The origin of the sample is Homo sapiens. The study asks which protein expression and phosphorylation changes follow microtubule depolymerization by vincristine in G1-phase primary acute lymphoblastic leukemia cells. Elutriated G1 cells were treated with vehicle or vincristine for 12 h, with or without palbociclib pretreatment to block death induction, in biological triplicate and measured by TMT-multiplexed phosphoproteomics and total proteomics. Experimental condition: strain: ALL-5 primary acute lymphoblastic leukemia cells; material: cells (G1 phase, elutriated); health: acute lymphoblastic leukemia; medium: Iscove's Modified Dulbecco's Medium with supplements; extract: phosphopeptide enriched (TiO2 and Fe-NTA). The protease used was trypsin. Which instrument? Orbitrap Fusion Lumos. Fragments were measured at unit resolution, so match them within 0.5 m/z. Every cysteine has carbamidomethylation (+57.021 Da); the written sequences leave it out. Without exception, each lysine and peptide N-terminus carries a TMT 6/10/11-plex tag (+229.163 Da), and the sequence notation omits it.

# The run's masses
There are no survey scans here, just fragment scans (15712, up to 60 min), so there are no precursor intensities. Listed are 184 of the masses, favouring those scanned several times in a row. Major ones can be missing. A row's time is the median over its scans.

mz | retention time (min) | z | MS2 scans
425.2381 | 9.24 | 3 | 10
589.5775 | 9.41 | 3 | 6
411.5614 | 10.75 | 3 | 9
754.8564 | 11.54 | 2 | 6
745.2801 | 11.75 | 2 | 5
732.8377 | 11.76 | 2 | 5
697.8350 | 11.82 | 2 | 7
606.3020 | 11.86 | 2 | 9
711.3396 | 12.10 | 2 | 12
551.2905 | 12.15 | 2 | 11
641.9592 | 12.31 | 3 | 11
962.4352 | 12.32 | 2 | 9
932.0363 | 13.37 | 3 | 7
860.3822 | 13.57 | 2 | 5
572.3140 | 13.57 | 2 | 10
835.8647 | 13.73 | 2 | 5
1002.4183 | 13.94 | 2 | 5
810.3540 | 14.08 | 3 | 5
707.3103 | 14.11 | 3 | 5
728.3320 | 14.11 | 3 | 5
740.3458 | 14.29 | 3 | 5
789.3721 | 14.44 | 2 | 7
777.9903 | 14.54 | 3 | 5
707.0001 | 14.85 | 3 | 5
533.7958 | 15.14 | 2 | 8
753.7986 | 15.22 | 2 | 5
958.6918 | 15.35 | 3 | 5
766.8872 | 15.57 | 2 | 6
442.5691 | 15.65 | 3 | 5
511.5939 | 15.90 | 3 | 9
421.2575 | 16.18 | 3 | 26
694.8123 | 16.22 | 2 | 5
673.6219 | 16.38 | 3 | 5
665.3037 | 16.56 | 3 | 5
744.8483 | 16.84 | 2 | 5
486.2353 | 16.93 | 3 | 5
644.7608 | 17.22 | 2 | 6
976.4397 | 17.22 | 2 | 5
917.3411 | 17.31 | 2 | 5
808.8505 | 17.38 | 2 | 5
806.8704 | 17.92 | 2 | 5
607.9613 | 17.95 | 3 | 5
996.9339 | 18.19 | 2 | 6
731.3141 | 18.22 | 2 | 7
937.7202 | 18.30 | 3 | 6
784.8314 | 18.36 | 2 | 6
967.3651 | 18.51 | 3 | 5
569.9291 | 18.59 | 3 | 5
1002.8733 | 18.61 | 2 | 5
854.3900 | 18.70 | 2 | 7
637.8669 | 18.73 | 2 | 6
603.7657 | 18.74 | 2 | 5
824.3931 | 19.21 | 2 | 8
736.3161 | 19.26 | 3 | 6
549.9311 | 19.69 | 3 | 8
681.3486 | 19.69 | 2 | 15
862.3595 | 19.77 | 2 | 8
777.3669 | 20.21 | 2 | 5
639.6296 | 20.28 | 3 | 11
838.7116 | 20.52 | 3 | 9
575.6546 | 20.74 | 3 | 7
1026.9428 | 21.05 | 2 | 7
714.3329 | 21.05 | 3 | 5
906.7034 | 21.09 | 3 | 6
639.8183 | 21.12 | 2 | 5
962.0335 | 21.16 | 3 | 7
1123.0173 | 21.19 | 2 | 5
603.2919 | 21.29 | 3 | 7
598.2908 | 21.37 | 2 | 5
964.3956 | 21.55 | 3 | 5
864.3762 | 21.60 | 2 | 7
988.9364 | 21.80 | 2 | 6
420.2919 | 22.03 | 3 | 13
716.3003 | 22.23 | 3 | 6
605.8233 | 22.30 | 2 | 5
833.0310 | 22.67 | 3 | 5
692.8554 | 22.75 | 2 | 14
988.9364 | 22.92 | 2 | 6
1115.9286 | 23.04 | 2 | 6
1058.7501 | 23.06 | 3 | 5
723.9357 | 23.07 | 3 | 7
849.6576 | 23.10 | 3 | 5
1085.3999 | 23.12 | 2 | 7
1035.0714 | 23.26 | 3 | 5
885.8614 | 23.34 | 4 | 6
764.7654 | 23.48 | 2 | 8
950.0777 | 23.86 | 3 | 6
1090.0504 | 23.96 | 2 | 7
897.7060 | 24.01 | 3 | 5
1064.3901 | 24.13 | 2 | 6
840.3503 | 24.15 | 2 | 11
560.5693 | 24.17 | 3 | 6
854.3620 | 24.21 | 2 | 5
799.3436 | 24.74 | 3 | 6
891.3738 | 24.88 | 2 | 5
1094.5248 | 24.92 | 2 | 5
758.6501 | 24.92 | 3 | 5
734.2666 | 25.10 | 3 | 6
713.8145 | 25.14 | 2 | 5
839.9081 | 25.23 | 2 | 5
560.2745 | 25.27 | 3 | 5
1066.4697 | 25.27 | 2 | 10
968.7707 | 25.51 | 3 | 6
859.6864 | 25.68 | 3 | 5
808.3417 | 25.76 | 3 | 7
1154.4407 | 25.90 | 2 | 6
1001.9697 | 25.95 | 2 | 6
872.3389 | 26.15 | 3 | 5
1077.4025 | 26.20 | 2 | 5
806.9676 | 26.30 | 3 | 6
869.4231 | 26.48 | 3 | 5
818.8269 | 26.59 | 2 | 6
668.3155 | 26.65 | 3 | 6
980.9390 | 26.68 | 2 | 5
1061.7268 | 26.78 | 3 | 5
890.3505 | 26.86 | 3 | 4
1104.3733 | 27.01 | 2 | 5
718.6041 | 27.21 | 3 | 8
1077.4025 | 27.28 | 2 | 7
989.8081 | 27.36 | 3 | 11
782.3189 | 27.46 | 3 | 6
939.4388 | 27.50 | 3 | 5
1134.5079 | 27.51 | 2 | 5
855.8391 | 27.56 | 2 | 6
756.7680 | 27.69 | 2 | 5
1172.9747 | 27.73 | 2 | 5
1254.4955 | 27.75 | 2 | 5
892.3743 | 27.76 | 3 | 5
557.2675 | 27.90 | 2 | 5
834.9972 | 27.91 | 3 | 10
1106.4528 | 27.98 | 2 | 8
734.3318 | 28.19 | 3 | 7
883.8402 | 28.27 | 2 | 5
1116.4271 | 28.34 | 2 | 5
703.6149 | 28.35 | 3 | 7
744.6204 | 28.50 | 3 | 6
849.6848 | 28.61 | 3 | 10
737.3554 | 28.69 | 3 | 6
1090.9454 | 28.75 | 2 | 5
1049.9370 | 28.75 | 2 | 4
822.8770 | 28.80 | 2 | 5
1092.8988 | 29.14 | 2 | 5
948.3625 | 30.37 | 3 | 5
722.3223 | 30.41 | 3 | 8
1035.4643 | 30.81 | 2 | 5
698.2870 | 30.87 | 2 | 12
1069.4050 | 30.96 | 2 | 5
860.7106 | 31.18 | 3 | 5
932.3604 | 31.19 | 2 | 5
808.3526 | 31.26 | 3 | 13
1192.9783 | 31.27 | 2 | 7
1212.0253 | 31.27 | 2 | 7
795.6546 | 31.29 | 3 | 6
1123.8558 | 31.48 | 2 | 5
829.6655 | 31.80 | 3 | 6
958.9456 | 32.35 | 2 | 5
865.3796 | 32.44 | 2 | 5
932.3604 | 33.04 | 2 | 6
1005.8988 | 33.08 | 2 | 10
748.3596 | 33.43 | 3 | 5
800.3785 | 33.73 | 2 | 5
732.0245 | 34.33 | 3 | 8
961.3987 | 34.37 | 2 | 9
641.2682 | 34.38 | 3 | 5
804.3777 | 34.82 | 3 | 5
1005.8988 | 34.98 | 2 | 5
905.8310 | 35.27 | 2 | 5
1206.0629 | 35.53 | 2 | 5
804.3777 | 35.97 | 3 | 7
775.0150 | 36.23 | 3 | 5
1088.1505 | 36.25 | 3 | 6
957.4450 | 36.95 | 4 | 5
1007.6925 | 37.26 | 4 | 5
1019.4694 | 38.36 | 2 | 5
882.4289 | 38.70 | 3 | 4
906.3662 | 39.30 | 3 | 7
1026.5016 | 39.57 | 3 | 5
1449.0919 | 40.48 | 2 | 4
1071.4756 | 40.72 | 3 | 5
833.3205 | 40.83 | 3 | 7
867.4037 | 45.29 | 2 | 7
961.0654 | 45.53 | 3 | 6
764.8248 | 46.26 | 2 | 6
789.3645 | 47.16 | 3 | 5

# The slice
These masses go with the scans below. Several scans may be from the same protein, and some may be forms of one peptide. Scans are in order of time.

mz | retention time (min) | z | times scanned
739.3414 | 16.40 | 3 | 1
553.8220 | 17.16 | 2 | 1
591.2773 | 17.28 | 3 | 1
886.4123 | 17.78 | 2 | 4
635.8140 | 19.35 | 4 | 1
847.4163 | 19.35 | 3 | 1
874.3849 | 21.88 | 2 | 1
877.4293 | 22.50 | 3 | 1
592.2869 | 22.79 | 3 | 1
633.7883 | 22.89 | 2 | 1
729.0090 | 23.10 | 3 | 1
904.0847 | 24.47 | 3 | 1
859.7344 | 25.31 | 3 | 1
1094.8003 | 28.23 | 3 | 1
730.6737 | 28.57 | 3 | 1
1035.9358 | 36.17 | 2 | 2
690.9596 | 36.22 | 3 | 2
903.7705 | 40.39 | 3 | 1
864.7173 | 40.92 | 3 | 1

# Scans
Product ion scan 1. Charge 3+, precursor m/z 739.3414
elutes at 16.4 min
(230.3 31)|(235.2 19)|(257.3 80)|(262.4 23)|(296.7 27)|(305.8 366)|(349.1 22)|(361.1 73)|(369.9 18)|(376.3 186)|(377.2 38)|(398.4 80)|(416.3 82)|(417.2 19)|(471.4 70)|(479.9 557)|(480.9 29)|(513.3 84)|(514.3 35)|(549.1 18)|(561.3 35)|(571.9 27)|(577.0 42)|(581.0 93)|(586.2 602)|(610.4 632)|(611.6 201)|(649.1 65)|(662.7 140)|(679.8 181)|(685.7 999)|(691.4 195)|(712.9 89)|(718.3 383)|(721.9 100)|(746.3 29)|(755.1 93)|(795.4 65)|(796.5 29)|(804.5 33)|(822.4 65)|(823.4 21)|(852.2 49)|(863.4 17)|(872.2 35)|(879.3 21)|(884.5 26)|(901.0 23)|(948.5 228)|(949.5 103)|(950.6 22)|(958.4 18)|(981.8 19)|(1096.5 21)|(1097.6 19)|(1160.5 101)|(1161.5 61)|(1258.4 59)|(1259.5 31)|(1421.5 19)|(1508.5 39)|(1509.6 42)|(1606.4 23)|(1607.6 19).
Identified fragments: 376.3 (y_1 +K); 513.3 (y_2 +H); 257.3 (y_2++); 610.4 (y_3 +P); 305.8 (y_3++); 795.4 (y_5 +GQ); 479.9 (y_6++ +Y); 586.2 (y_8++ +PD); 901.0 (y_14++); 416.3 (b_2 +AD); 822.4 (b_6); 879.3 (b_7 +G); 1258.4 (b_10 +S(+79.97)PD); 1421.5 (b_11 +Y); 577.0 (y_8-H2O++); 649.1 (y_10-H3PO4++); 948.5 (b_8-H3PO4); 1160.5 (b_10-H3PO4); 581.0 (b_10-H3PO4++); 662.7 (b_11-H3PO4++); 755.1 (b_13-H3PO4++); 872.2 (b_15-H3PO4++); 377.2 (y_1 isotope); 417.2 (b_2 isotope); 514.3 (y_2 isotope); 611.6 (y_3 isotope); 796.5 (y_5 isotope); 823.4 (b_6 isotope); 949.5 (b_8-H3PO4 isotope); 1161.5 (b_10-H3PO4 isotope); 1259.5 (b_10 isotope)
Candidate: ADM(+15.99)TASGS(+79.97)PDYGQPHK
How sure: 0.98
From: Friend leukemia integration 1 transcription factor (FLI1, Q01543)

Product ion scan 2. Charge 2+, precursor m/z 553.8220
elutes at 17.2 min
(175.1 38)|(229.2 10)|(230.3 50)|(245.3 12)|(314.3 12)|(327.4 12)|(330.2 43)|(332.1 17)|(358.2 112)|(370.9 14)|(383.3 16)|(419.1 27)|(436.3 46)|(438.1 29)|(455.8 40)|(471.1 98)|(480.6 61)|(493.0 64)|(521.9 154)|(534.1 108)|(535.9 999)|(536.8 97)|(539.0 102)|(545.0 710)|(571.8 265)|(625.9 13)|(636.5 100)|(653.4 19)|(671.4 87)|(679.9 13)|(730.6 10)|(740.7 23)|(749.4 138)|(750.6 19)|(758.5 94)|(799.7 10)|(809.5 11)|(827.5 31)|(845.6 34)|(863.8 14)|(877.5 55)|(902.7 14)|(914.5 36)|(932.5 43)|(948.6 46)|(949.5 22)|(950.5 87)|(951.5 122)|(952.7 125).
Identified fragments: 175.1 (y_1 +R); 436.3 (y_4 +SSS); 636.5 (y_6 +SL); 749.4 (y_7 +L); 358.2 (b_1 +Q); 471.1 (b_2 +L); 671.4 (b_4 +SL); 758.5 (b_5 +S); 845.6 (b_6 +S); 932.5 (b_7 +S); 419.1 (y_4-NH3); 653.4 (b_4-H2O); 827.5 (b_6-H2O); 914.5 (b_7-H2O); 330.2 (a_1); 545.0 (precursor-H2O++); 750.6 (y_7 isotope)
Candidate: QLSLSSSR
How sure: 0.99
From: LIM domain-containing protein 1 (LIMD1, Q9UGP4)

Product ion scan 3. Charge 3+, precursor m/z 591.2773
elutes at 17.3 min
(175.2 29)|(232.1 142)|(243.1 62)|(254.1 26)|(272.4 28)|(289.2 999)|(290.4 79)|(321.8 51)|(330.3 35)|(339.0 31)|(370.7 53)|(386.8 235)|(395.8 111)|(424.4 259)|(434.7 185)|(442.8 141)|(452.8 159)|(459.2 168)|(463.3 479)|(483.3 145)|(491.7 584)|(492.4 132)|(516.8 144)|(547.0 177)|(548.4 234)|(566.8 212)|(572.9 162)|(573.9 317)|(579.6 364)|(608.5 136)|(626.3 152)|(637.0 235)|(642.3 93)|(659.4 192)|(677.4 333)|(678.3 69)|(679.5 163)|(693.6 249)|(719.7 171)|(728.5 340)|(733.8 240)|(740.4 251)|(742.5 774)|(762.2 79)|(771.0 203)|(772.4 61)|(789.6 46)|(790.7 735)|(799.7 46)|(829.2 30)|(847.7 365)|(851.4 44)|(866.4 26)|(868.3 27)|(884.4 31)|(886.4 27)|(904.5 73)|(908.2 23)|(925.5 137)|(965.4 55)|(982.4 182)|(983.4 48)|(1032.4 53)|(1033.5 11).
Identified fragments: 175.2 (y_1 +R); 232.1 (y_2 +G); 289.2 (y_3 +G); 459.2 (y_5 +GI); 626.3 (y_6 +S(+79.97)); 740.4 (y_7 +N); 370.7 (y_7++); 868.3 (y_8 +Q); 434.7 (y_8++); 925.5 (y_9 +G); 463.3 (y_9++); 982.4 (y_10 +G); 491.7 (y_10++); 548.4 (y_11++ +L); 728.5 (y_15++); 677.4 (b_5); 847.7 (b_7 +LG); 904.5 (b_8 +G); 452.8 (b_8++); 1032.4 (b_9 +Q); 516.8 (b_9++); 573.9 (b_10++ +N); 742.5 (b_13++ +S(+79.97)GI); 771.0 (b_14++ +G); 799.7 (b_15++ +G); 642.3 (y_7-H3PO4); 321.8 (y_7-H3PO4++); 851.4 (y_8-NH3); 884.4 (y_10-H3PO4); 442.8 (y_10-H3PO4++); 679.5 (y_15-H3PO4++); 659.4 (b_5-H2O); 772.4 (b_6-H2O); 608.5 (b_11-H3PO4++); 637.0 (b_12-H3PO4++); 693.6 (b_13-H3PO4++); 790.7 (b_6 or b_15-H2O++); 678.3 (b_5 isotope); 983.4 (y_10 isotope); 1033.5 (b_9 isotope)
Candidate: SSEGSLGGQNS(+79.97)GIGGR
How sure: 0.99
From: LIM domain-containing protein 1 (LIMD1, Q9UGP4)

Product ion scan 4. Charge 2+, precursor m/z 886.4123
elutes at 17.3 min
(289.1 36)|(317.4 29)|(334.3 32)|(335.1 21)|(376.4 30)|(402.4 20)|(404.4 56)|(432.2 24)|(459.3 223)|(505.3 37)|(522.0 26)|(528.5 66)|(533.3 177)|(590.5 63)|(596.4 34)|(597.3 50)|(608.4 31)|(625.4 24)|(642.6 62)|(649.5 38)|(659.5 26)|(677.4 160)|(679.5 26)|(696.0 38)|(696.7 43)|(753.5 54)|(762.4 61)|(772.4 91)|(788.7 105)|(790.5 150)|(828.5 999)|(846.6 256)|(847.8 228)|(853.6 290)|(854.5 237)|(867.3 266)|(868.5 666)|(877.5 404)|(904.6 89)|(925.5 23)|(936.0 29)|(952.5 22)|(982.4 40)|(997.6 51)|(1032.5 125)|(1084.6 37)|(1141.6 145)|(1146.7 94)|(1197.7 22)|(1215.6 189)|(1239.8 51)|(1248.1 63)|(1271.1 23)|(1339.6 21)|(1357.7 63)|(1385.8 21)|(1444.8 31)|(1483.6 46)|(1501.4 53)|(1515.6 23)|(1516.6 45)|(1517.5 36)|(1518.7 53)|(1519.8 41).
Same neutral mass as scan 3, at another charge and at about the same time. The peaks in common include that scan's b_5, b_8, b_9, y_5, y_8, y_9 and y_10.
Identified fragments: 402.4 (y_4); 459.3 (y_5 +G); 868.5 (y_8 +QNS(+79.97)); 925.5 (y_9 +G); 982.4 (y_10 +G); 1239.8 (y_13 +GSL); 317.4 (b_1 +S); 404.4 (b_2 +S); 533.3 (b_3 +E); 590.5 (b_4 +G); 677.4 (b_5 +S); 790.5 (b_6 +L); 904.6 (b_8 +GG); 1032.5 (b_9 +Q); 1146.7 (b_10 +N); 1483.6 (b_13 +S(+79.97)GI); 528.5 (y_6-H3PO4); 608.4 (y_6-H2O); 642.6 (y_7-H3PO4); 997.6 (y_11-H3PO4); 1084.6 (y_12-H3PO4); 1141.6 (y_13-H3PO4); 1357.7 (y_15-H3PO4); 679.5 (y_15-H3PO4++); 659.5 (b_5-H2O); 772.4 (b_6-H2O); 1215.6 (b_11-H3PO4); 1385.8 (b_13-H3PO4); 376.4 (a_2); 505.3 (a_3); 649.5 (a_5); 877.5 (precursor-H2O++)
Candidate: SSEGSLGGQNS(+79.97)GIGGR
How sure: 0.99
From: LIM domain-containing protein 1 (LIMD1, Q9UGP4)

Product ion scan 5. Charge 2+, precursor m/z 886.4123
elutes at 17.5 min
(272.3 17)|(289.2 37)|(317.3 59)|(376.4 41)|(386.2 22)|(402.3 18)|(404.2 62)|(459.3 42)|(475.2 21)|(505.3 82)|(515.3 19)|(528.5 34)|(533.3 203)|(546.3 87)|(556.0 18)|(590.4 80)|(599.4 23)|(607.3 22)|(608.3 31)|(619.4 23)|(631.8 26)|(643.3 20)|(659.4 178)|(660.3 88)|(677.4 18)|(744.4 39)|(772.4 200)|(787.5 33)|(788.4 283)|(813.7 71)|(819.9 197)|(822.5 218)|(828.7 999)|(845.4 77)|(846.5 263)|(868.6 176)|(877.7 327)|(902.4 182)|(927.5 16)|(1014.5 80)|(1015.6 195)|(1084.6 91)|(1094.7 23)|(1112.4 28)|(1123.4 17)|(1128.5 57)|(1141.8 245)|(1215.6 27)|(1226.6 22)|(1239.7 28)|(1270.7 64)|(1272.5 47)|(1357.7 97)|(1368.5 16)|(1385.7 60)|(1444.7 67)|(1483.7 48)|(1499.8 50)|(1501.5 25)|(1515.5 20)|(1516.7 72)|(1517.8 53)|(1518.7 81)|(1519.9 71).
Same precursor as scan 4 and at about the same time. A modification may sit on another residue here, which would move the fragments between the two sites. Recurring here: scan 4's b_1, b_2, b_3, b_4, b_13, y_4, y_5 and y_13.
Identified fragments: 402.3 (y_4); 459.3 (y_5 +G); 546.3 (y_6 +S); 660.3 (y_7 +N); 788.4 (y_8 +Q); 845.4 (y_9 +G); 902.4 (y_10 +G); 1015.6 (y_11 +L); 1239.7 (y_13 +GS(+79.97)); 317.3 (b_1 +S); 404.2 (b_2 +S); 533.3 (b_3 +E); 590.4 (b_4 +G); 927.5 (b_7 +S(+79.97)LG); 1112.4 (b_9 +GQ); 1226.6 (b_10 +N); 1483.7 (b_13 +SGI); 643.3 (y_7-NH3); 1084.6 (y_12-H3PO4); 1270.7 (y_14-H3PO4); 1357.7 (y_15-H3PO4); 386.2 (b_2-H2O); 515.3 (b_3-H2O); 659.4 (b_5-H3PO4); 772.4 (b_6-H3PO4); 1014.5 (b_9-H3PO4); 1128.5 (b_10-H3PO4); 1215.6 (b_11-H3PO4); 1385.7 (b_13-H3PO4); 1499.8 (b_15-H3PO4); 376.4 (a_2); 505.3 (a_3); 877.7 (precursor-H2O++)
Candidate: SSEGS(+79.97)LGGQNSGIGGR
How sure: 0.99
From: LIM domain-containing protein 1 (LIMD1, Q9UGP4)

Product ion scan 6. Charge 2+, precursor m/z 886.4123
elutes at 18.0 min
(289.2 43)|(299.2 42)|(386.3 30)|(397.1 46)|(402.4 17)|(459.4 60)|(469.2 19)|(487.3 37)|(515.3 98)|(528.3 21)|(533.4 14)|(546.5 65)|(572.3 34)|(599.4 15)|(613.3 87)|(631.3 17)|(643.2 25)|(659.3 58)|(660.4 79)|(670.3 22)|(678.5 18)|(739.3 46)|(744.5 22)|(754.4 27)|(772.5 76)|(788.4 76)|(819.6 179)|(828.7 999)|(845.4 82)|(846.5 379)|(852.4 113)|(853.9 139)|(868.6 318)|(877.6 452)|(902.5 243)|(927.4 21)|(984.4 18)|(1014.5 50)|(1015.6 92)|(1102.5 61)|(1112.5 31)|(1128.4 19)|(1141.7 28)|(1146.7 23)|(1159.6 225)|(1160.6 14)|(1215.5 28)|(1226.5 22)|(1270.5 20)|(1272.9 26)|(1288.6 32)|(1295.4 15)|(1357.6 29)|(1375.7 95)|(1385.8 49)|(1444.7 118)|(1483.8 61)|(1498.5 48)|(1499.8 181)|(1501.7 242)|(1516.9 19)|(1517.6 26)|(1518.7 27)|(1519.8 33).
The same precursor as scan 4. A modification may sit on another residue here, which would move the fragments between the two sites. Recurring here: that scan's b_13, y_4 and y_5.
Identified fragments: 289.2 (y_3 +GGR); 402.4 (y_4 +I); 459.4 (y_5 +G); 546.5 (y_6 +S); 660.4 (y_7 +N); 788.4 (y_8 +Q); 845.4 (y_9 +G); 902.5 (y_10 +G); 1015.6 (y_11 +L); 1102.5 (y_12 +S); 1159.6 (y_13 +G); 1288.6 (y_14 +E); 1375.7 (y_15 +S); 397.1 (b_1 +S(+79.97)); 613.3 (b_3 +SE); 670.3 (b_4 +G); 927.4 (b_7 +SLG); 984.4 (b_8 +G); 1112.5 (b_9 +Q); 1226.5 (b_10 +N); 1483.8 (b_13 +SGI); 528.3 (y_6-H2O); 1141.7 (y_13-H2O); 1357.6 (y_15-H2O); 386.3 (b_2-H3PO4); 515.3 (b_3-H3PO4); 572.3 (b_4-H3PO4); 659.3 (b_5-H3PO4); 739.3 (b_5-H2O); 772.5 (b_6-H3PO4); 852.4 (b_6-H2O); 1014.5 (b_9-H3PO4); 1215.5 (b_11-H3PO4); 1385.8 (b_13-H3PO4); 1499.8 (b_15-H3PO4); 877.6 (precursor-H2O++); 1160.6 (y_13 isotope)
Candidate: S(+79.97)SEGSLGGQNSGIGGR
How sure: 0.95
Not ruled out: SS(+79.97)EGSLGGQNSGIGGR 0.05
From: LIM domain-containing protein 1 (LIMD1, Q9UGP4)

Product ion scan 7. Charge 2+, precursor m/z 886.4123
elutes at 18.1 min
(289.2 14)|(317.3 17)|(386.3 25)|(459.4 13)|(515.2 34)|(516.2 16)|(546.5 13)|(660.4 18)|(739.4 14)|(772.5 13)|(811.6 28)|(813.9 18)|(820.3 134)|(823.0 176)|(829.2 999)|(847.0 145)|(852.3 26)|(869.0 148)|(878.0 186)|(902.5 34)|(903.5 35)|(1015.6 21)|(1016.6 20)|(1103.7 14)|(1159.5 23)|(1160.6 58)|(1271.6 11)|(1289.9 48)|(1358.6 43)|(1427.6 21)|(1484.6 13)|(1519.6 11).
The same precursor as scan 5. A modification may sit on another residue here, which would move the fragments between the two sites. Shared peaks include that scan's b_1, y_5, y_7, y_10 and y_11.
Identified fragments: 459.4 (y_5); 660.4 (y_7 +NS); 902.5 (y_10 +GGQ); 1015.6 (y_11 +L); 317.3 (b_1 +S); 1271.6 (y_14-NH3); 386.3 (b_2-H3PO4); 515.2 (b_3-H3PO4); 739.4 (b_5-H2O); 772.5 (b_6-H3PO4); 852.3 (b_6-H2O)
Candidate: SS(+79.97)EGSLGGQNSGIGGR
How sure: 0.70
Not ruled out: S(+79.97)SEGSLGGQNSGIGGR 0.25
From: LIM domain-containing protein 1 (LIMD1, Q9UGP4)

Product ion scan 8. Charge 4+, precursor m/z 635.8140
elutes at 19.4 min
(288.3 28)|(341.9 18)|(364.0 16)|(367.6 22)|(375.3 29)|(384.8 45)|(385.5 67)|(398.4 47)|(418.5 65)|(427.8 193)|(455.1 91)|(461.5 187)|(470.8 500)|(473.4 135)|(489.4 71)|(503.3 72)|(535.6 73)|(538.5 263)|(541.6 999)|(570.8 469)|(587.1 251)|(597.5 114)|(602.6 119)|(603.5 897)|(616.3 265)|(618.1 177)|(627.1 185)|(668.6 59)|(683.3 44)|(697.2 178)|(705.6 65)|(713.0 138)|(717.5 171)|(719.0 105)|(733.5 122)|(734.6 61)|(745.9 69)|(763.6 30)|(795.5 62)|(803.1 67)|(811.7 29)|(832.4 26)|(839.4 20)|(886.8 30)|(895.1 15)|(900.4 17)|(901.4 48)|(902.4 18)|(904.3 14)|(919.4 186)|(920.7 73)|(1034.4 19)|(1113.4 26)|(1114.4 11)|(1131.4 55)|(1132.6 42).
Identified fragments: 288.3 (y_2 +IR); 717.5 (y_5 +Y(+79.97)SV); 832.4 (y_6 +D); 919.4 (y_7 +S); 1034.4 (y_8 +D); 1131.4 (y_9 +P); 733.5 (y_18+++); 427.8 (b_9+++); 705.6 (b_10++ +E); 470.8 (b_10+++); 811.7 (b_12++ +PD); 541.6 (b_12+++); 719.0 (b_16+++); 901.4 (y_7-H2O); 902.4 (y_7-H2O isotope); 1132.6 (y_9 isotope)
Candidate: IAAQRPREEEPDSDY(+79.97)SVIR
How sure: 0.75
Not ruled out: IAAQRPREEEPDSDYS(+79.97)VIR 0.20
From: CMRF35-like molecule 8 (CD300A, Q9UGN4)

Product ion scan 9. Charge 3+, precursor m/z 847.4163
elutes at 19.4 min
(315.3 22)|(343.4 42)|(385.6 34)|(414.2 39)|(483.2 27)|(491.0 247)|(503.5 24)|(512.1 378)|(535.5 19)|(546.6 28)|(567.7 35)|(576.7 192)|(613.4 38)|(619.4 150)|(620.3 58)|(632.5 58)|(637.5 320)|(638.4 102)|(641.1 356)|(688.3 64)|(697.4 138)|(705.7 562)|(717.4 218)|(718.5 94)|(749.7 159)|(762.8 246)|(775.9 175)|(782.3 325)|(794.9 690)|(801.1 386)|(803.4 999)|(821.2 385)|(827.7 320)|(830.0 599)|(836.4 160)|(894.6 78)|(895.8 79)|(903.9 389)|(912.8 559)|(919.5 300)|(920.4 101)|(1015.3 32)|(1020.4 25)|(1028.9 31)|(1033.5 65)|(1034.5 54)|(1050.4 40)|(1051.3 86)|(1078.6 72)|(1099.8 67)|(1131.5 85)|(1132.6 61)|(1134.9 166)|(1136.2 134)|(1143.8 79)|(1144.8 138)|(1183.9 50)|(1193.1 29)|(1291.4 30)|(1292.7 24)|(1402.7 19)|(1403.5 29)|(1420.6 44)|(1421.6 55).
Identified fragments: 717.4 (y_5); 919.5 (y_7 +SD); 1131.5 (y_9 +PD); 1099.8 (y_18++); 343.4 (b_1 +I); 414.2 (b_2 +A); 613.4 (b_4 +AQ); 512.1 (b_7++ +RPR); 576.7 (b_8++ +E); 641.1 (b_9++ +E); 705.7 (b_10++ +E); 912.8 (b_14++); 619.4 (y_5-H3PO4); 1033.5 (y_9-H3PO4); 1420.6 (y_12-H3PO4); 1015.3 (y_17-H3PO4++); 1050.4 (y_18-H3PO4++); 1134.9 (b_18-H3PO4++); 315.3 (a_1); 620.3 (y_5-H3PO4 isotope); 718.5 (y_5 isotope); 920.4 (y_7 isotope); 1132.6 (y_9 isotope)
Candidate: IAAQRPREEEPDSDYS(+79.97)VIR
How sure: 0.80
Not ruled out: IAAQRPREEEPDS(+79.97)DYSVIR 0.20
From: CMRF35-like molecule 8 (CD300A, Q9UGN4)

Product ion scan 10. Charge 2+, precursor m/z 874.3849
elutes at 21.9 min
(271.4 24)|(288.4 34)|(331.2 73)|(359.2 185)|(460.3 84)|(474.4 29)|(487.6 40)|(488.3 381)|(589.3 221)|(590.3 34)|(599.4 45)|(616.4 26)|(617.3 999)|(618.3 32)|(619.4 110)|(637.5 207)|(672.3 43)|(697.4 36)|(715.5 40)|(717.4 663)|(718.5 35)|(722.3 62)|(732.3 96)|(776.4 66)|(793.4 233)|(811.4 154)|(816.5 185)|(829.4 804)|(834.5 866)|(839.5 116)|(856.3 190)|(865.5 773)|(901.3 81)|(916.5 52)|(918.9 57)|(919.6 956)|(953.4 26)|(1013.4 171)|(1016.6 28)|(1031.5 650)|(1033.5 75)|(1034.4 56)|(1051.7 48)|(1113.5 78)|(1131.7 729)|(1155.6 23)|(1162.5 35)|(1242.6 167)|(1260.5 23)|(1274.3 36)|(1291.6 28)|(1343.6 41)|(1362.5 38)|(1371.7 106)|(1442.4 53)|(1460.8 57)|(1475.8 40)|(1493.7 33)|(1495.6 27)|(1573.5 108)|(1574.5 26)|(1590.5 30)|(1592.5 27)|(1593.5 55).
Identified fragments: 288.4 (y_2 +IR); 717.4 (y_5 +YS(+79.97)V); 919.6 (y_7 +SD); 1131.7 (y_9 +PD); 1260.5 (y_10 +E); 359.2 (b_1 +E); 488.3 (b_2 +E); 617.3 (b_3 +E); 829.4 (b_5 +PD); 916.5 (b_6 +S); 1031.5 (b_7 +D); 1460.8 (b_10 +YS(+79.97)V); 1573.5 (b_11 +I); 271.4 (y_2-NH3); 619.4 (y_5-H3PO4); 901.3 (y_7-H2O); 1016.6 (y_8-H2O); 1033.5 (y_9-H3PO4); 1113.5 (y_9-H2O); 1162.5 (y_10-H3PO4); 1242.6 (y_10-H2O); 1291.6 (y_11-H3PO4); 1371.7 (y_11-H2O); 599.4 (b_3-H2O); 811.4 (b_5-H2O); 1013.4 (b_7-H2O); 1343.6 (b_9-H2O); 1362.5 (b_10-H3PO4); 1475.8 (b_11-H3PO4); 331.2 (a_1); 460.3 (a_2); 589.3 (a_3); 865.5 (precursor-H2O++); 618.3 (b_3 isotope); 718.5 (y_5 isotope); 1574.5 (b_11 isotope)
Candidate: EEEPDSDYS(+79.97)VIR
How sure: 0.70
Not ruled out: EEEPDS(+79.97)DYSVIR 0.20; EEEPDSDY(+79.97)SVIR 0.10
From: CMRF35-like molecule 8 (CD300A, Q9UGN4)

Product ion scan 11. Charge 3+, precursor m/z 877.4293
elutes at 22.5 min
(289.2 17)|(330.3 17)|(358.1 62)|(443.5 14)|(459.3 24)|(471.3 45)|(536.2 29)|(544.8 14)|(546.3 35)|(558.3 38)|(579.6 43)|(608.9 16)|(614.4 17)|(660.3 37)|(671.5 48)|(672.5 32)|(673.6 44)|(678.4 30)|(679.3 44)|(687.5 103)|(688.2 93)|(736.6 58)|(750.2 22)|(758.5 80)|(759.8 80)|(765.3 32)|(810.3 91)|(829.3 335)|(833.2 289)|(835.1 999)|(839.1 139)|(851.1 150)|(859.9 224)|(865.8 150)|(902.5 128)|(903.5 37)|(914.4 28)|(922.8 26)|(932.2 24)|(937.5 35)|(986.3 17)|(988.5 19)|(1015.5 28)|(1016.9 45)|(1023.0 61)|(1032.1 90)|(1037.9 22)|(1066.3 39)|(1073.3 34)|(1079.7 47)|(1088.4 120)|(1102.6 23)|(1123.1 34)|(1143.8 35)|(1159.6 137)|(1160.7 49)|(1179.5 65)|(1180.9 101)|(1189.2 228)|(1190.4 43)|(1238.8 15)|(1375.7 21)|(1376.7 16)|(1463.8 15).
Against scan 5, this peptide measures about 858.46 Da heavier. Shared peaks include that scan's y_5, y_6, y_7, y_10 and y_11.
Identified fragments: 289.2 (y_3 +GGR); 459.3 (y_5 +GI); 546.3 (y_6 +S); 660.3 (y_7 +N); 902.5 (y_10 +GGQ); 1015.5 (y_11 +L); 1102.6 (y_12 +S); 1159.6 (y_13 +G); 1375.7 (y_15 +SE); 358.1 (b_1 +Q); 471.3 (b_2 +L); 558.3 (b_3 +S); 671.5 (b_4 +L); 758.5 (b_5 +S); 736.6 (b_11++); 579.6 (b_9-H3PO4++); 687.5 (b_11-H3PO4++); 759.8 (b_13-H3PO4++); 1066.3 (b_20-H3PO4++); 1179.5 (b_23-H3PO4++); 903.5 (y_10 isotope); 1160.7 (y_13 isotope); 1376.7 (y_15 isotope)
Candidate: QLSLSSSRS(+79.97)SEGSLGGQNSGIGGR
How sure: 0.65
Not ruled out: QLSLSSS(+79.97)RSSEGSLGGQNSGIGGR 0.15; QLSLSSSRSS(+79.97)EGSLGGQNSGIGGR 0.10; QLSLSS(+79.97)SRSSEGSLGGQNSGIGGR 0.10
From: LIM domain-containing protein 1 (LIMD1, Q9UGP4)

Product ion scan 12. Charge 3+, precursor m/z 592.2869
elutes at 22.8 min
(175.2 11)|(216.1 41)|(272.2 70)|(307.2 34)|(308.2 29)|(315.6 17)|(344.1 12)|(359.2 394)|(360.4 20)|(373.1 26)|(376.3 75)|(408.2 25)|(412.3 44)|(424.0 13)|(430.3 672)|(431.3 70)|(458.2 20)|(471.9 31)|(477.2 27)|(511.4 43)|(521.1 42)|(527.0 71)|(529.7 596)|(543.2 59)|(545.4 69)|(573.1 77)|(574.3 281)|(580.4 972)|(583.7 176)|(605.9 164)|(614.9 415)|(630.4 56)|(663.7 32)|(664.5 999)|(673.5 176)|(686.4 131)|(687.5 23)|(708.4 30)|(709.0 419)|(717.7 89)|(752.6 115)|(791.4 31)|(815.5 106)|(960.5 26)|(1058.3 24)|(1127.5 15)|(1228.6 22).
Identified fragments: 175.2 (y_1 +R); 272.2 (y_2 +P); 430.3 (y_4 +AS); 630.4 (y_6 +TV); 960.5 (y_8 +Y(+79.97)S); 545.4 (y_9++ +E); 458.2 (b_2 +EV); 686.4 (b_4 +EV); 815.5 (b_5 +E); 529.7 (b_6++ +Y(+79.97)); 673.5 (b_9++ +STV); 752.6 (b_11++ +AS); 412.3 (y_4-H2O); 511.4 (y_5-H2O); 471.9 (y_8-H2O++); 1127.5 (b_7-H2O); 1228.6 (b_8-H2O); 614.9 (b_8-H2O++); 664.5 (b_9-H2O++); 359.2 (y_3 or b_1); 709.0 (y_12++ or b_10++); 431.3 (y_4 isotope); 687.5 (b_4 isotope)
Candidate: EVEVEY(+79.97)STVASPR
How sure: 0.95
Not ruled out: EVEVEYS(+79.97)TVASPR 0.05
From: CMRF35-like molecule 8 (CD300A, Q9UGN4)

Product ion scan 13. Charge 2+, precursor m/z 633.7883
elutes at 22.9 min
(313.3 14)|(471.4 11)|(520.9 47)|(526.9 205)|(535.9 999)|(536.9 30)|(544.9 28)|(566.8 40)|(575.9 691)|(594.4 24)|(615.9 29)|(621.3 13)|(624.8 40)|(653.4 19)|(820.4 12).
Identified fragments: 471.4 (b_2 +QL); 621.3 (b_3-NH3); 653.4 (b_4-H3PO4); 820.4 (b_5-H3PO4); 624.8 (precursor-H2O++)
Candidate: QLS(+79.97)LS(+79.97)SSR
How sure: 0.40
Not ruled out: QLS(+79.97)LSSS(+79.97)R 0.20; QLS(+79.97)LSS(+79.97)SR 0.20
From: LIM domain-containing protein 1 (LIMD1, Q9UGP4), if the peptide is right

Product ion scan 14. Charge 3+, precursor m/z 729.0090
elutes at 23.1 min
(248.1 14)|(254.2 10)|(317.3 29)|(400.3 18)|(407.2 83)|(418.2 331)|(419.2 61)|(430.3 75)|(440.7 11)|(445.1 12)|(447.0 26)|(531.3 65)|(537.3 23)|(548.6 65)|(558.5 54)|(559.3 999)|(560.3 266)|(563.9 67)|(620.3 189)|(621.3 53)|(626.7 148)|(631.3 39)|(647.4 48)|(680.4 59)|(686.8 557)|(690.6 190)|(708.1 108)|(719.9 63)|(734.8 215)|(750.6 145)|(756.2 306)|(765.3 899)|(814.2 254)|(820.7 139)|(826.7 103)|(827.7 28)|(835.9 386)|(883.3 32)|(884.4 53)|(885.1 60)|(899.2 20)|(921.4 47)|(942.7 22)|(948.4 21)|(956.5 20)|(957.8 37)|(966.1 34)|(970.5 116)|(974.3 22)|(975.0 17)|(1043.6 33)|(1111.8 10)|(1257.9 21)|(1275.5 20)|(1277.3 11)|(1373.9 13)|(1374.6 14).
Identified fragments: 418.2 (y_4); 620.3 (y_6 +SD); 686.8 (y_12++); 765.3 (y_13++ +R); 814.2 (y_14++ +P); 317.3 (b_1 +S); 430.3 (b_2 +L); 559.3 (b_3 +E); 407.2 (b_5++ +PR); 826.7 (b_12++); 884.4 (b_13++ +D); 956.5 (b_15++ +GS); 1275.5 (y_12-H3PO4); 626.7 (b_9-H3PO4++); 734.8 (b_11-H3PO4++); 835.9 (b_13-H3PO4++); 531.3 (a_3); 419.2 (y_4 isotope); 560.3 (b_3 isotope); 621.3 (y_6 isotope)
Candidate: SLEPRPWSS(+79.97)TDSDGSVR
How sure: 0.40
Not ruled out: SLEPRPWS(+79.97)STDSDGSVR 0.25; SLEPRPWSST(+79.97)DSDGSVR 0.25
From: R3H domain-containing protein 2 (R3HDM2, Q9Y2K5)

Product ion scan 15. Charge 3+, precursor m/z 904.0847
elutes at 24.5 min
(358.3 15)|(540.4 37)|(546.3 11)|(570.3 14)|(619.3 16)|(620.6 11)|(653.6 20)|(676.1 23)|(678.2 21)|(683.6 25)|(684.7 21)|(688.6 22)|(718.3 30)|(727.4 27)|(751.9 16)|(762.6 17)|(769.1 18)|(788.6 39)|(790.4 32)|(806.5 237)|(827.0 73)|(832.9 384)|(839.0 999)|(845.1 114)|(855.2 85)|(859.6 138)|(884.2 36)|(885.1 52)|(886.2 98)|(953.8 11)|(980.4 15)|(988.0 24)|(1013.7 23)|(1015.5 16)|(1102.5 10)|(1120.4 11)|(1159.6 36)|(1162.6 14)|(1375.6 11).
Identified fragments: 788.6 (y_8); 1102.5 (y_12); 1159.6 (y_13 +G); 1375.6 (y_15 +SE); 688.6 (y_15++); 988.0 (y_21-H3PO4++); 540.4 (b_3-H3PO4); 653.6 (b_4-H3PO4); 727.4 (b_11-H3PO4++)
Candidate: QLS(+79.97)LSSSRS(+79.97)SEGSLGGQNSGIGGR
How sure: 0.25
Not ruled out: QLS(+79.97)LS(+79.97)SSRSSEGSLGGQNSGIGGR 0.20; QLS(+79.97)LSS(+79.97)SRSSEGSLGGQNSGIGGR 0.20; QLS(+79.97)LSSS(+79.97)RSSEGSLGGQNSGIGGR 0.20
From: LIM domain-containing protein 1 (LIMD1, Q9UGP4)

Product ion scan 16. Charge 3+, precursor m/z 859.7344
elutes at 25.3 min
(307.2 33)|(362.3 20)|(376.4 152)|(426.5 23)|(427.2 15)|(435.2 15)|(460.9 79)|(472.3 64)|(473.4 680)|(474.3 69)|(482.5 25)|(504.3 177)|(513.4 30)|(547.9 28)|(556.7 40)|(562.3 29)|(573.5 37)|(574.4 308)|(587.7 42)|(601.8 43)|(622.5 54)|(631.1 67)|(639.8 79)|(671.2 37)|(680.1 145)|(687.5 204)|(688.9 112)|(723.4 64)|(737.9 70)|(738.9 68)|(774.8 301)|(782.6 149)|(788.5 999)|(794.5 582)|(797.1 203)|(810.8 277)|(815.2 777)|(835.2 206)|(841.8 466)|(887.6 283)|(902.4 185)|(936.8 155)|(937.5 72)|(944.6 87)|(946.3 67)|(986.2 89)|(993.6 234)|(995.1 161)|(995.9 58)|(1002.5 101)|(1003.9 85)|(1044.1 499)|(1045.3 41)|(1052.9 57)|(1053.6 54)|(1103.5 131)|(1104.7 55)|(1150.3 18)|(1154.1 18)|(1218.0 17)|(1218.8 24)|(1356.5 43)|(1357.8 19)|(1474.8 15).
Identified fragments: 376.4 (y_1 +K); 473.4 (y_2 +P); 574.4 (y_3 +T); 687.5 (y_4 +L); 774.8 (y_5 +S); 887.6 (y_6 +L); 1103.5 (y_8 +TD); 1218.8 (y_9 +D); 723.4 (b_4); 362.3 (b_4++); 426.5 (b_5++ +Q); 680.1 (b_9++); 737.9 (b_10++ +D); 788.5 (b_11++ +T); 902.4 (b_13++ +DL); 815.2 (y_13-H3PO4++); 460.9 (b_6-H3PO4++); 504.3 (b_7-H3PO4++); 587.7 (b_8-H3PO4++); 688.9 (b_10-H3PO4++); 797.1 (b_12-H3PO4++); 993.6 (b_15-H2O++); 1003.9 (b_16-H3PO4++); 1044.1 (b_16-H2O++); 1002.5 (b_15++ or y_7); 474.3 (y_2 isotope); 1104.7 (y_8 isotope)
Candidate: SYSRQS(+79.97)SS(+79.97)SDTDLSLTPK
How sure: 0.40
Not ruled out: SYSRQS(+79.97)SSS(+79.97)DTDLSLTPK 0.15; SYSRQS(+79.97)S(+79.97)SSDTDLSLTPK 0.10; SYSRQSS(+79.97)S(+79.97)SDTDLSLTPK 0.10
From: C2 domain-containing protein 5 (C2CD5, Q86YS7), if the peptide is right

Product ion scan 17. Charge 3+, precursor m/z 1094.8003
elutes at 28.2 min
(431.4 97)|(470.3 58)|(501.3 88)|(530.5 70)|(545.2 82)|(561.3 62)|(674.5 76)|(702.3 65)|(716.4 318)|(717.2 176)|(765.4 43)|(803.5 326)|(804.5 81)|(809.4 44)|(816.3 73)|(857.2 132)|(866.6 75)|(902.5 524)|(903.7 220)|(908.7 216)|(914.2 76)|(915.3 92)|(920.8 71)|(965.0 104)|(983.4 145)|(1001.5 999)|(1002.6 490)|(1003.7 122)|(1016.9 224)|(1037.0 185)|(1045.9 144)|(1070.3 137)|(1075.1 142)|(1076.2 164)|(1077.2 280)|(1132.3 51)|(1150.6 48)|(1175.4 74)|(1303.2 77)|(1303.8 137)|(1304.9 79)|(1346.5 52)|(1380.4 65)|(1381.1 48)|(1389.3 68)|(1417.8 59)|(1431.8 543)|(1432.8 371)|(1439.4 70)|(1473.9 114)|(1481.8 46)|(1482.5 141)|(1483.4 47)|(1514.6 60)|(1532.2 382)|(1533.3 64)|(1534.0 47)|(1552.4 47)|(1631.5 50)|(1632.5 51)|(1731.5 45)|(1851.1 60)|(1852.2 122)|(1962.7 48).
Identified fragments: 983.4 (y_9); 1552.4 (y_13); 561.3 (b_3 +ESD); 674.5 (b_4 +L); 803.5 (b_5 +E); 902.5 (b_6 +V); 1001.5 (b_7 +V); 501.3 (b_7++); 1303.8 (b_10 +SSQ); 1431.8 (b_11 +Q); 716.4 (b_11++); 1389.3 (b_22++); 1417.8 (b_23++ +G); 1962.7 (y_17-NH3); 857.2 (b_14-H2O++); 914.2 (b_15-H2O++); 1482.5 (b_24++ or b_25-H3PO4++); 804.5 (b_5 isotope); 903.7 (b_6 isotope); 1002.6 (b_7 isotope); 1304.9 (b_10 isotope); 1432.8 (b_11 isotope)
Candidate: ESDLEVVSSQQPTTNCQS(+79.97)SCTEGEVTT
How sure: 0.25
Not ruled out: ESDLEVVSSQQPTTNCQSS(+79.97)CTEGEVTT 0.15; ESDLEVVSSQQPT(+79.97)TNCQSSCTEGEVTT 0.15; ESDLEVVSSQQPTTNCQSSCT(+79.97)EGEVTT 0.15
From: C2 domain-containing protein 5 (C2CD5, Q86YS7), if the peptide is right

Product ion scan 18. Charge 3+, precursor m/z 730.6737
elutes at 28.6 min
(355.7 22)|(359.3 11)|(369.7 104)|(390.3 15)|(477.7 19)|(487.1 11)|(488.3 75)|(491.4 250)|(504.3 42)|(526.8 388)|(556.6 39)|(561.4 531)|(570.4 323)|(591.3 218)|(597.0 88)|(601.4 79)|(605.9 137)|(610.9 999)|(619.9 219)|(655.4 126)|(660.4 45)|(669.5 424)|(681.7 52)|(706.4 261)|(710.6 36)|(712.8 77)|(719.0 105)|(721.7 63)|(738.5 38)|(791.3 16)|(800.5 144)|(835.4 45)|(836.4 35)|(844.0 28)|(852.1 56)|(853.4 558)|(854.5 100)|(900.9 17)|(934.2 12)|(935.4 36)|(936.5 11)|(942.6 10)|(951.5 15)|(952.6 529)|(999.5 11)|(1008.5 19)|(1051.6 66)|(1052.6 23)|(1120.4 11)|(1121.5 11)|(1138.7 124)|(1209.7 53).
Identified fragments: 390.3 (y_3 +TNR); 504.3 (y_4 +N); 591.3 (y_5 +S); 706.4 (y_6 +D); 853.4 (y_7 +F); 952.6 (y_8 +V); 1051.6 (y_9 +V); 1138.7 (y_10 +S); 1209.7 (y_11 +A); 852.1 (y_14++ +LHY(+79.97)); 488.3 (b_2 +EE); 601.4 (b_3 +L); 738.5 (b_4 +H); 369.7 (b_4++); 491.4 (b_5++ +Y(+79.97)); 619.9 (b_8++ +ASV); 669.5 (b_9++ +V); 800.5 (b_11++ +FD); 844.0 (b_12++ +S); 935.4 (y_8-NH3); 610.9 (b_8-H2O++); 660.4 (b_9-H2O++); 854.5 (y_7 isotope); 936.5 (y_8-NH3 isotope)
Candidate: EELHY(+79.97)ASVVFDSNTNR
How sure: 0.99
From: CMRF35-like molecule 8 (CD300A, Q9UGN4)

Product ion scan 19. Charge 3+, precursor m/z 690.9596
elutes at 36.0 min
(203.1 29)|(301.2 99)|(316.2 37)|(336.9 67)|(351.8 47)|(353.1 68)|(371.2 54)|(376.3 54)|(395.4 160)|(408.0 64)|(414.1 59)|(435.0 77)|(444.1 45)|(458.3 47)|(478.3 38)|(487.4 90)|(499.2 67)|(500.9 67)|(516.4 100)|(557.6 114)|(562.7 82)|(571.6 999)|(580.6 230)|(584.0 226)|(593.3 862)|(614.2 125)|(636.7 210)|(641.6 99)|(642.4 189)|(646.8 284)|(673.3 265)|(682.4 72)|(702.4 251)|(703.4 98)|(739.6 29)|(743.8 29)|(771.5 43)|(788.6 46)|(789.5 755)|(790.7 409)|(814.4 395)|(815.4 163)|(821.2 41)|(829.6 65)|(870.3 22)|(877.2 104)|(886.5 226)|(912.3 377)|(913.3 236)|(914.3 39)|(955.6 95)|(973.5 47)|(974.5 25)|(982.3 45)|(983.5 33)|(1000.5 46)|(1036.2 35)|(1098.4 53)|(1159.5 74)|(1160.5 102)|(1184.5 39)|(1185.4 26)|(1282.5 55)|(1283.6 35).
Identified fragments: 414.1 (y_3 +LS(+79.97)D); 912.3 (y_8); 1098.4 (y_9 +W); 1282.5 (y_11 +PS); 516.4 (b_4); 702.4 (b_5 +W); 789.5 (b_6 +S); 395.4 (b_6++); 886.5 (b_7 +P); 973.5 (b_8 +S); 487.4 (b_8++); 1159.5 (b_9 +W); 580.6 (b_9++); 829.6 (b_14++); 203.1 (y_2-H3PO4); 316.2 (y_3-H3PO4); 814.4 (y_8-H3PO4); 1000.5 (y_9-H3PO4); 1184.5 (y_11-H3PO4); 771.5 (b_6-H2O); 955.6 (b_8-H2O); 478.3 (b_8-H2O++); 571.6 (b_9-H2O++); 301.2 (y_2 or b_1); 703.4 (b_5 isotope); 913.3 (y_8 isotope); 974.5 (b_8 isotope); 1283.6 (y_11 isotope)
Candidate: AASGWSPSWPNDGDLS(+79.97)D
How sure: 0.99
From: FYVE, RhoGEF and PH domain-containing protein 2 (FGD2, Q7Z6J4)

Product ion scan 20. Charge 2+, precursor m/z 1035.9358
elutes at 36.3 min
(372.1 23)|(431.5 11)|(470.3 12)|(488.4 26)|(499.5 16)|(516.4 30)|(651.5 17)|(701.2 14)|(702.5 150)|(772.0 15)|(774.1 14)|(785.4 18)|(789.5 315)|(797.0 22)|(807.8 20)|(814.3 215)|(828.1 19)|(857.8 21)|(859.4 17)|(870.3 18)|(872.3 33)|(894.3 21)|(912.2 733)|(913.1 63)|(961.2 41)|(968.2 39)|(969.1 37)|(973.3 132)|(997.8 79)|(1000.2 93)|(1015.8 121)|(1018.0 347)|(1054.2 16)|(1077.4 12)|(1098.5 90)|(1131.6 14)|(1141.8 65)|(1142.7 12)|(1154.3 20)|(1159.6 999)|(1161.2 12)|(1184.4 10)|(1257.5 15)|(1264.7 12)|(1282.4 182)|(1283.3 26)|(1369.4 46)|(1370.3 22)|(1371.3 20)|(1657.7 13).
Same neutral mass as scan 19, in a different charge state and at about the same time. The peaks in common include that scan's b_4, b_5, b_6, b_8, b_9, y_8, y_9 and y_11.
Identified fragments: 912.2 (y_8); 1098.5 (y_9 +W); 1282.4 (y_11 +PS); 1369.4 (y_12 +S); 372.1 (b_2 +AA); 516.4 (b_4 +SG); 702.5 (b_5 +W); 789.5 (b_6 +S); 973.3 (b_8 +PS); 1159.6 (b_9 +W); 1657.7 (b_14); 814.3 (y_8-H3PO4); 894.3 (y_8-H2O); 1000.2 (y_9-H3PO4); 1184.4 (y_11-H3PO4); 913.1 (y_8 isotope); 1283.3 (y_11 isotope); 1370.3 (y_12 isotope)
Candidate: AASGWSPSWPNDGDLS(+79.97)D
How sure: 0.99
From: FYVE, RhoGEF and PH domain-containing protein 2 (FGD2, Q7Z6J4)

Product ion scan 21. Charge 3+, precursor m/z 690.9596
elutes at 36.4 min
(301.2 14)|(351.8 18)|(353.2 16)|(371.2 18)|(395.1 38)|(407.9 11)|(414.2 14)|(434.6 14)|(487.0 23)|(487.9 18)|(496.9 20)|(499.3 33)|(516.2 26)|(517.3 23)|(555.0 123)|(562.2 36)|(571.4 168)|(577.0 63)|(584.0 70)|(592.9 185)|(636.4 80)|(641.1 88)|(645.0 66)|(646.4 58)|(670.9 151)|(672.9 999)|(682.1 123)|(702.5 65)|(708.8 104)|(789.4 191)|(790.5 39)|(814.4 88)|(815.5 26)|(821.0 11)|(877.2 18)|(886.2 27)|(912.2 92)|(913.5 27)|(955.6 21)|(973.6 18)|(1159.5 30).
The same precursor as scan 19 and at about the same time. Recurring here: scan 19's b_4, b_5, b_6, b_9 and y_8.
Identified fragments: 912.2 (y_8); 516.2 (b_4); 702.5 (b_5 +W); 789.4 (b_6 +S); 1159.5 (b_9 +PSW); 814.4 (y_8-H3PO4); 955.6 (b_8-H2O); 571.4 (b_9-H2O++); 790.5 (b_6 isotope); 815.5 (y_8-H3PO4 isotope)
Candidate: AASGWSPSWPNDGDLS(+79.97)D
How sure: 0.85
From: FYVE, RhoGEF and PH domain-containing protein 2 (FGD2, Q7Z6J4)

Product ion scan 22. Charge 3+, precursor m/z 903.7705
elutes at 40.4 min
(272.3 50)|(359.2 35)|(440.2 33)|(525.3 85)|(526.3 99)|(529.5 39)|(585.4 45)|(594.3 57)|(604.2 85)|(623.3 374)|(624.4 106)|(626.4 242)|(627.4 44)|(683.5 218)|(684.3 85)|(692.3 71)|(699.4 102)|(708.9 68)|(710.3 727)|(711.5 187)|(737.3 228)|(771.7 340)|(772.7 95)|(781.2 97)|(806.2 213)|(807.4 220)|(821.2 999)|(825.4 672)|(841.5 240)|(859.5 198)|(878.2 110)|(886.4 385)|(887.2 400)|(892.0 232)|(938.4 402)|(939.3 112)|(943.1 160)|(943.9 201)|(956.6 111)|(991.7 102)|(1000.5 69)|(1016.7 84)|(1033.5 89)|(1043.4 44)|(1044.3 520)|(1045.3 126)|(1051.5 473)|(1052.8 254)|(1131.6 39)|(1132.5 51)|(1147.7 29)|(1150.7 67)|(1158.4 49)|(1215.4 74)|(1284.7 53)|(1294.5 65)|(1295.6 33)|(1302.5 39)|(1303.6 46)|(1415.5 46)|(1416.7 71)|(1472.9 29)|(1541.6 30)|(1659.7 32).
Identified fragments: 272.3 (y_2 +PR); 526.3 (y_4 +SS(+79.97)); 623.3 (y_5 +P); 710.3 (y_6 +S); 825.4 (y_7 +D); 938.4 (y_8 +L); 1051.5 (y_9 +L); 1150.7 (y_10 +V); 1294.5 (y_12 +GS); 1147.7 (y_22++); 359.2 (b_1 +E); 626.4 (b_4 +GPL); 683.5 (b_5 +G); 956.6 (b_7 +WS); 1472.9 (b_13); 737.3 (b_13++); 886.4 (b_16++ +SVL); 943.1 (b_17++ +L); 1000.5 (b_18++ +D); 1044.3 (b_19++ +S); 525.3 (y_5-H3PO4); 692.3 (y_6-H2O); 807.4 (y_7-H2O); 1132.5 (y_10-H2O); 1284.7 (b_11-H2O); 771.7 (b_14-H2O++); 821.2 (b_15-H2O++); 991.7 (b_18-H2O++); 841.5 (a_6); 699.4 (b_12-H2O++ or y_14-H3PO4++); 1033.5 (y_9-H2O or y_20-H2O++); 624.4 (y_5 isotope); 627.4 (b_4 isotope); 684.3 (b_5 isotope); 711.5 (y_6 isotope); 939.3 (y_8 isotope); 1295.6 (y_12 isotope)
Candidate: EGPLGWSSDGSLGSVLLDSPSS(+79.97)PR
How sure: 0.80
Not ruled out: EGPLGWSSDGSLGSVLLDSPS(+79.97)SPR 0.15
From: LIM domain-containing protein 1 (LIMD1, Q9UGP4)

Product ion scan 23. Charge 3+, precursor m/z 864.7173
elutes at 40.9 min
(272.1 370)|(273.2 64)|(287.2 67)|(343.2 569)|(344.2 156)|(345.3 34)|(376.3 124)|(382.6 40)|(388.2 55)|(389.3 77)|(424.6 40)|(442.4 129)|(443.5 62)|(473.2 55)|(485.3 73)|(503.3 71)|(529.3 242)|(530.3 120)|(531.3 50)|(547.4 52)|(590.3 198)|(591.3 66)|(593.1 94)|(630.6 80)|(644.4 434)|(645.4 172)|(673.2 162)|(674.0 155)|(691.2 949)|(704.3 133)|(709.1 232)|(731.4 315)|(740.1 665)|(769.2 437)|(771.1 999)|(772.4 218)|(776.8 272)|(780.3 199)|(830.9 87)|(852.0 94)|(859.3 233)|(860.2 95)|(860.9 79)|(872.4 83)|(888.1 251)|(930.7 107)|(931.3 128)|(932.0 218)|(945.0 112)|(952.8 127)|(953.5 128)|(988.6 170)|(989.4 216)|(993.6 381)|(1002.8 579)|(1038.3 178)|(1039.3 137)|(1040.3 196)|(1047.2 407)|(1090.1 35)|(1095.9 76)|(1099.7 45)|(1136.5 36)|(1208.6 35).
Identified fragments: -
Candidate: no peptide assigned

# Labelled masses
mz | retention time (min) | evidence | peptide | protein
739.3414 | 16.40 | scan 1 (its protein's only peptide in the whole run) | ADM(+15.99)TASGS(+79.97)PDYGQPHK | FLI1 (rests on one peptide)
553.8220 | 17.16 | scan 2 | QLSLSSSR | LIMD1
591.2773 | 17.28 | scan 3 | SSEGSLGGQNS(+79.97)GIGGR | LIMD1
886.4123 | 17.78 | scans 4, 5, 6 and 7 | SSEGSLGGQNS(+79.97)GIGGR | LIMD1
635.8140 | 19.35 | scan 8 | IAAQRPREEEPDSDY(+79.97)SVIR (site uncertain) | CD300A
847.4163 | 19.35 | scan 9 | IAAQRPREEEPDSDYS(+79.97)VIR (site uncertain) | CD300A
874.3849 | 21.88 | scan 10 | EEEPDSDYS(+79.97)VIR (site uncertain) | CD300A
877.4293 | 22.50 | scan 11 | QLSLSSSRS(+79.97)SEGSLGGQNSGIGGR (site uncertain) | LIMD1
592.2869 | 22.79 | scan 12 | EVEVEY(+79.97)STVASPR (site uncertain) | CD300A
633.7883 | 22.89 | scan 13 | QLS(+79.97)LS(+79.97)SSR (only a guess) | LIMD1, if the peptide is right
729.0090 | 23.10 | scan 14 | SLEPRPWSS(+79.97)TDSDGSVR (site uncertain) | R3HDM2
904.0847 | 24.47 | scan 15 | QLS(+79.97)LSSSRS(+79.97)SEGSLGGQNSGIGGR (site uncertain) | LIMD1
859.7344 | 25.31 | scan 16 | SYSRQS(+79.97)SS(+79.97)SDTDLSLTPK (only a guess) | C2CD5, if the peptide is right
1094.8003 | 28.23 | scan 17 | ESDLEVVSSQQPTTNCQS(+79.97)SCTEGEVTT (only a guess) | C2CD5, if the peptide is right
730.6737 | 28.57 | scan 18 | EELHY(+79.97)ASVVFDSNTNR | CD300A
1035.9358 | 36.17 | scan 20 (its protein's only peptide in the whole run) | AASGWSPSWPNDGDLS(+79.97)D | FGD2 (rests on one peptide)
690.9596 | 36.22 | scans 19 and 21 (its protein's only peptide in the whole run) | AASGWSPSWPNDGDLS(+79.97)D | FGD2 (rests on one peptide)
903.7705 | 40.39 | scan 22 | EGPLGWSSDGSLGSVLLDSPSS(+79.97)PR (site uncertain) | LIMD1
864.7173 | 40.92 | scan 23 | not assigned | -

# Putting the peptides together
- Scans 2, 3, 4, 5, 6, 7, 11, 15 and 22: 4 peptides of LIM domain-containing protein 1 (LIMD1, Q9UGP4). These scans cover residues 231-254 and 403-426 of its 676 residues. Scan 13 may belong here too.
- Scans 8, 9, 10, 12 and 18: 4 peptides of CMRF35-like molecule 8 (CD300A, Q9UGN4). These scans cover residues 250-297 of its 299 residues.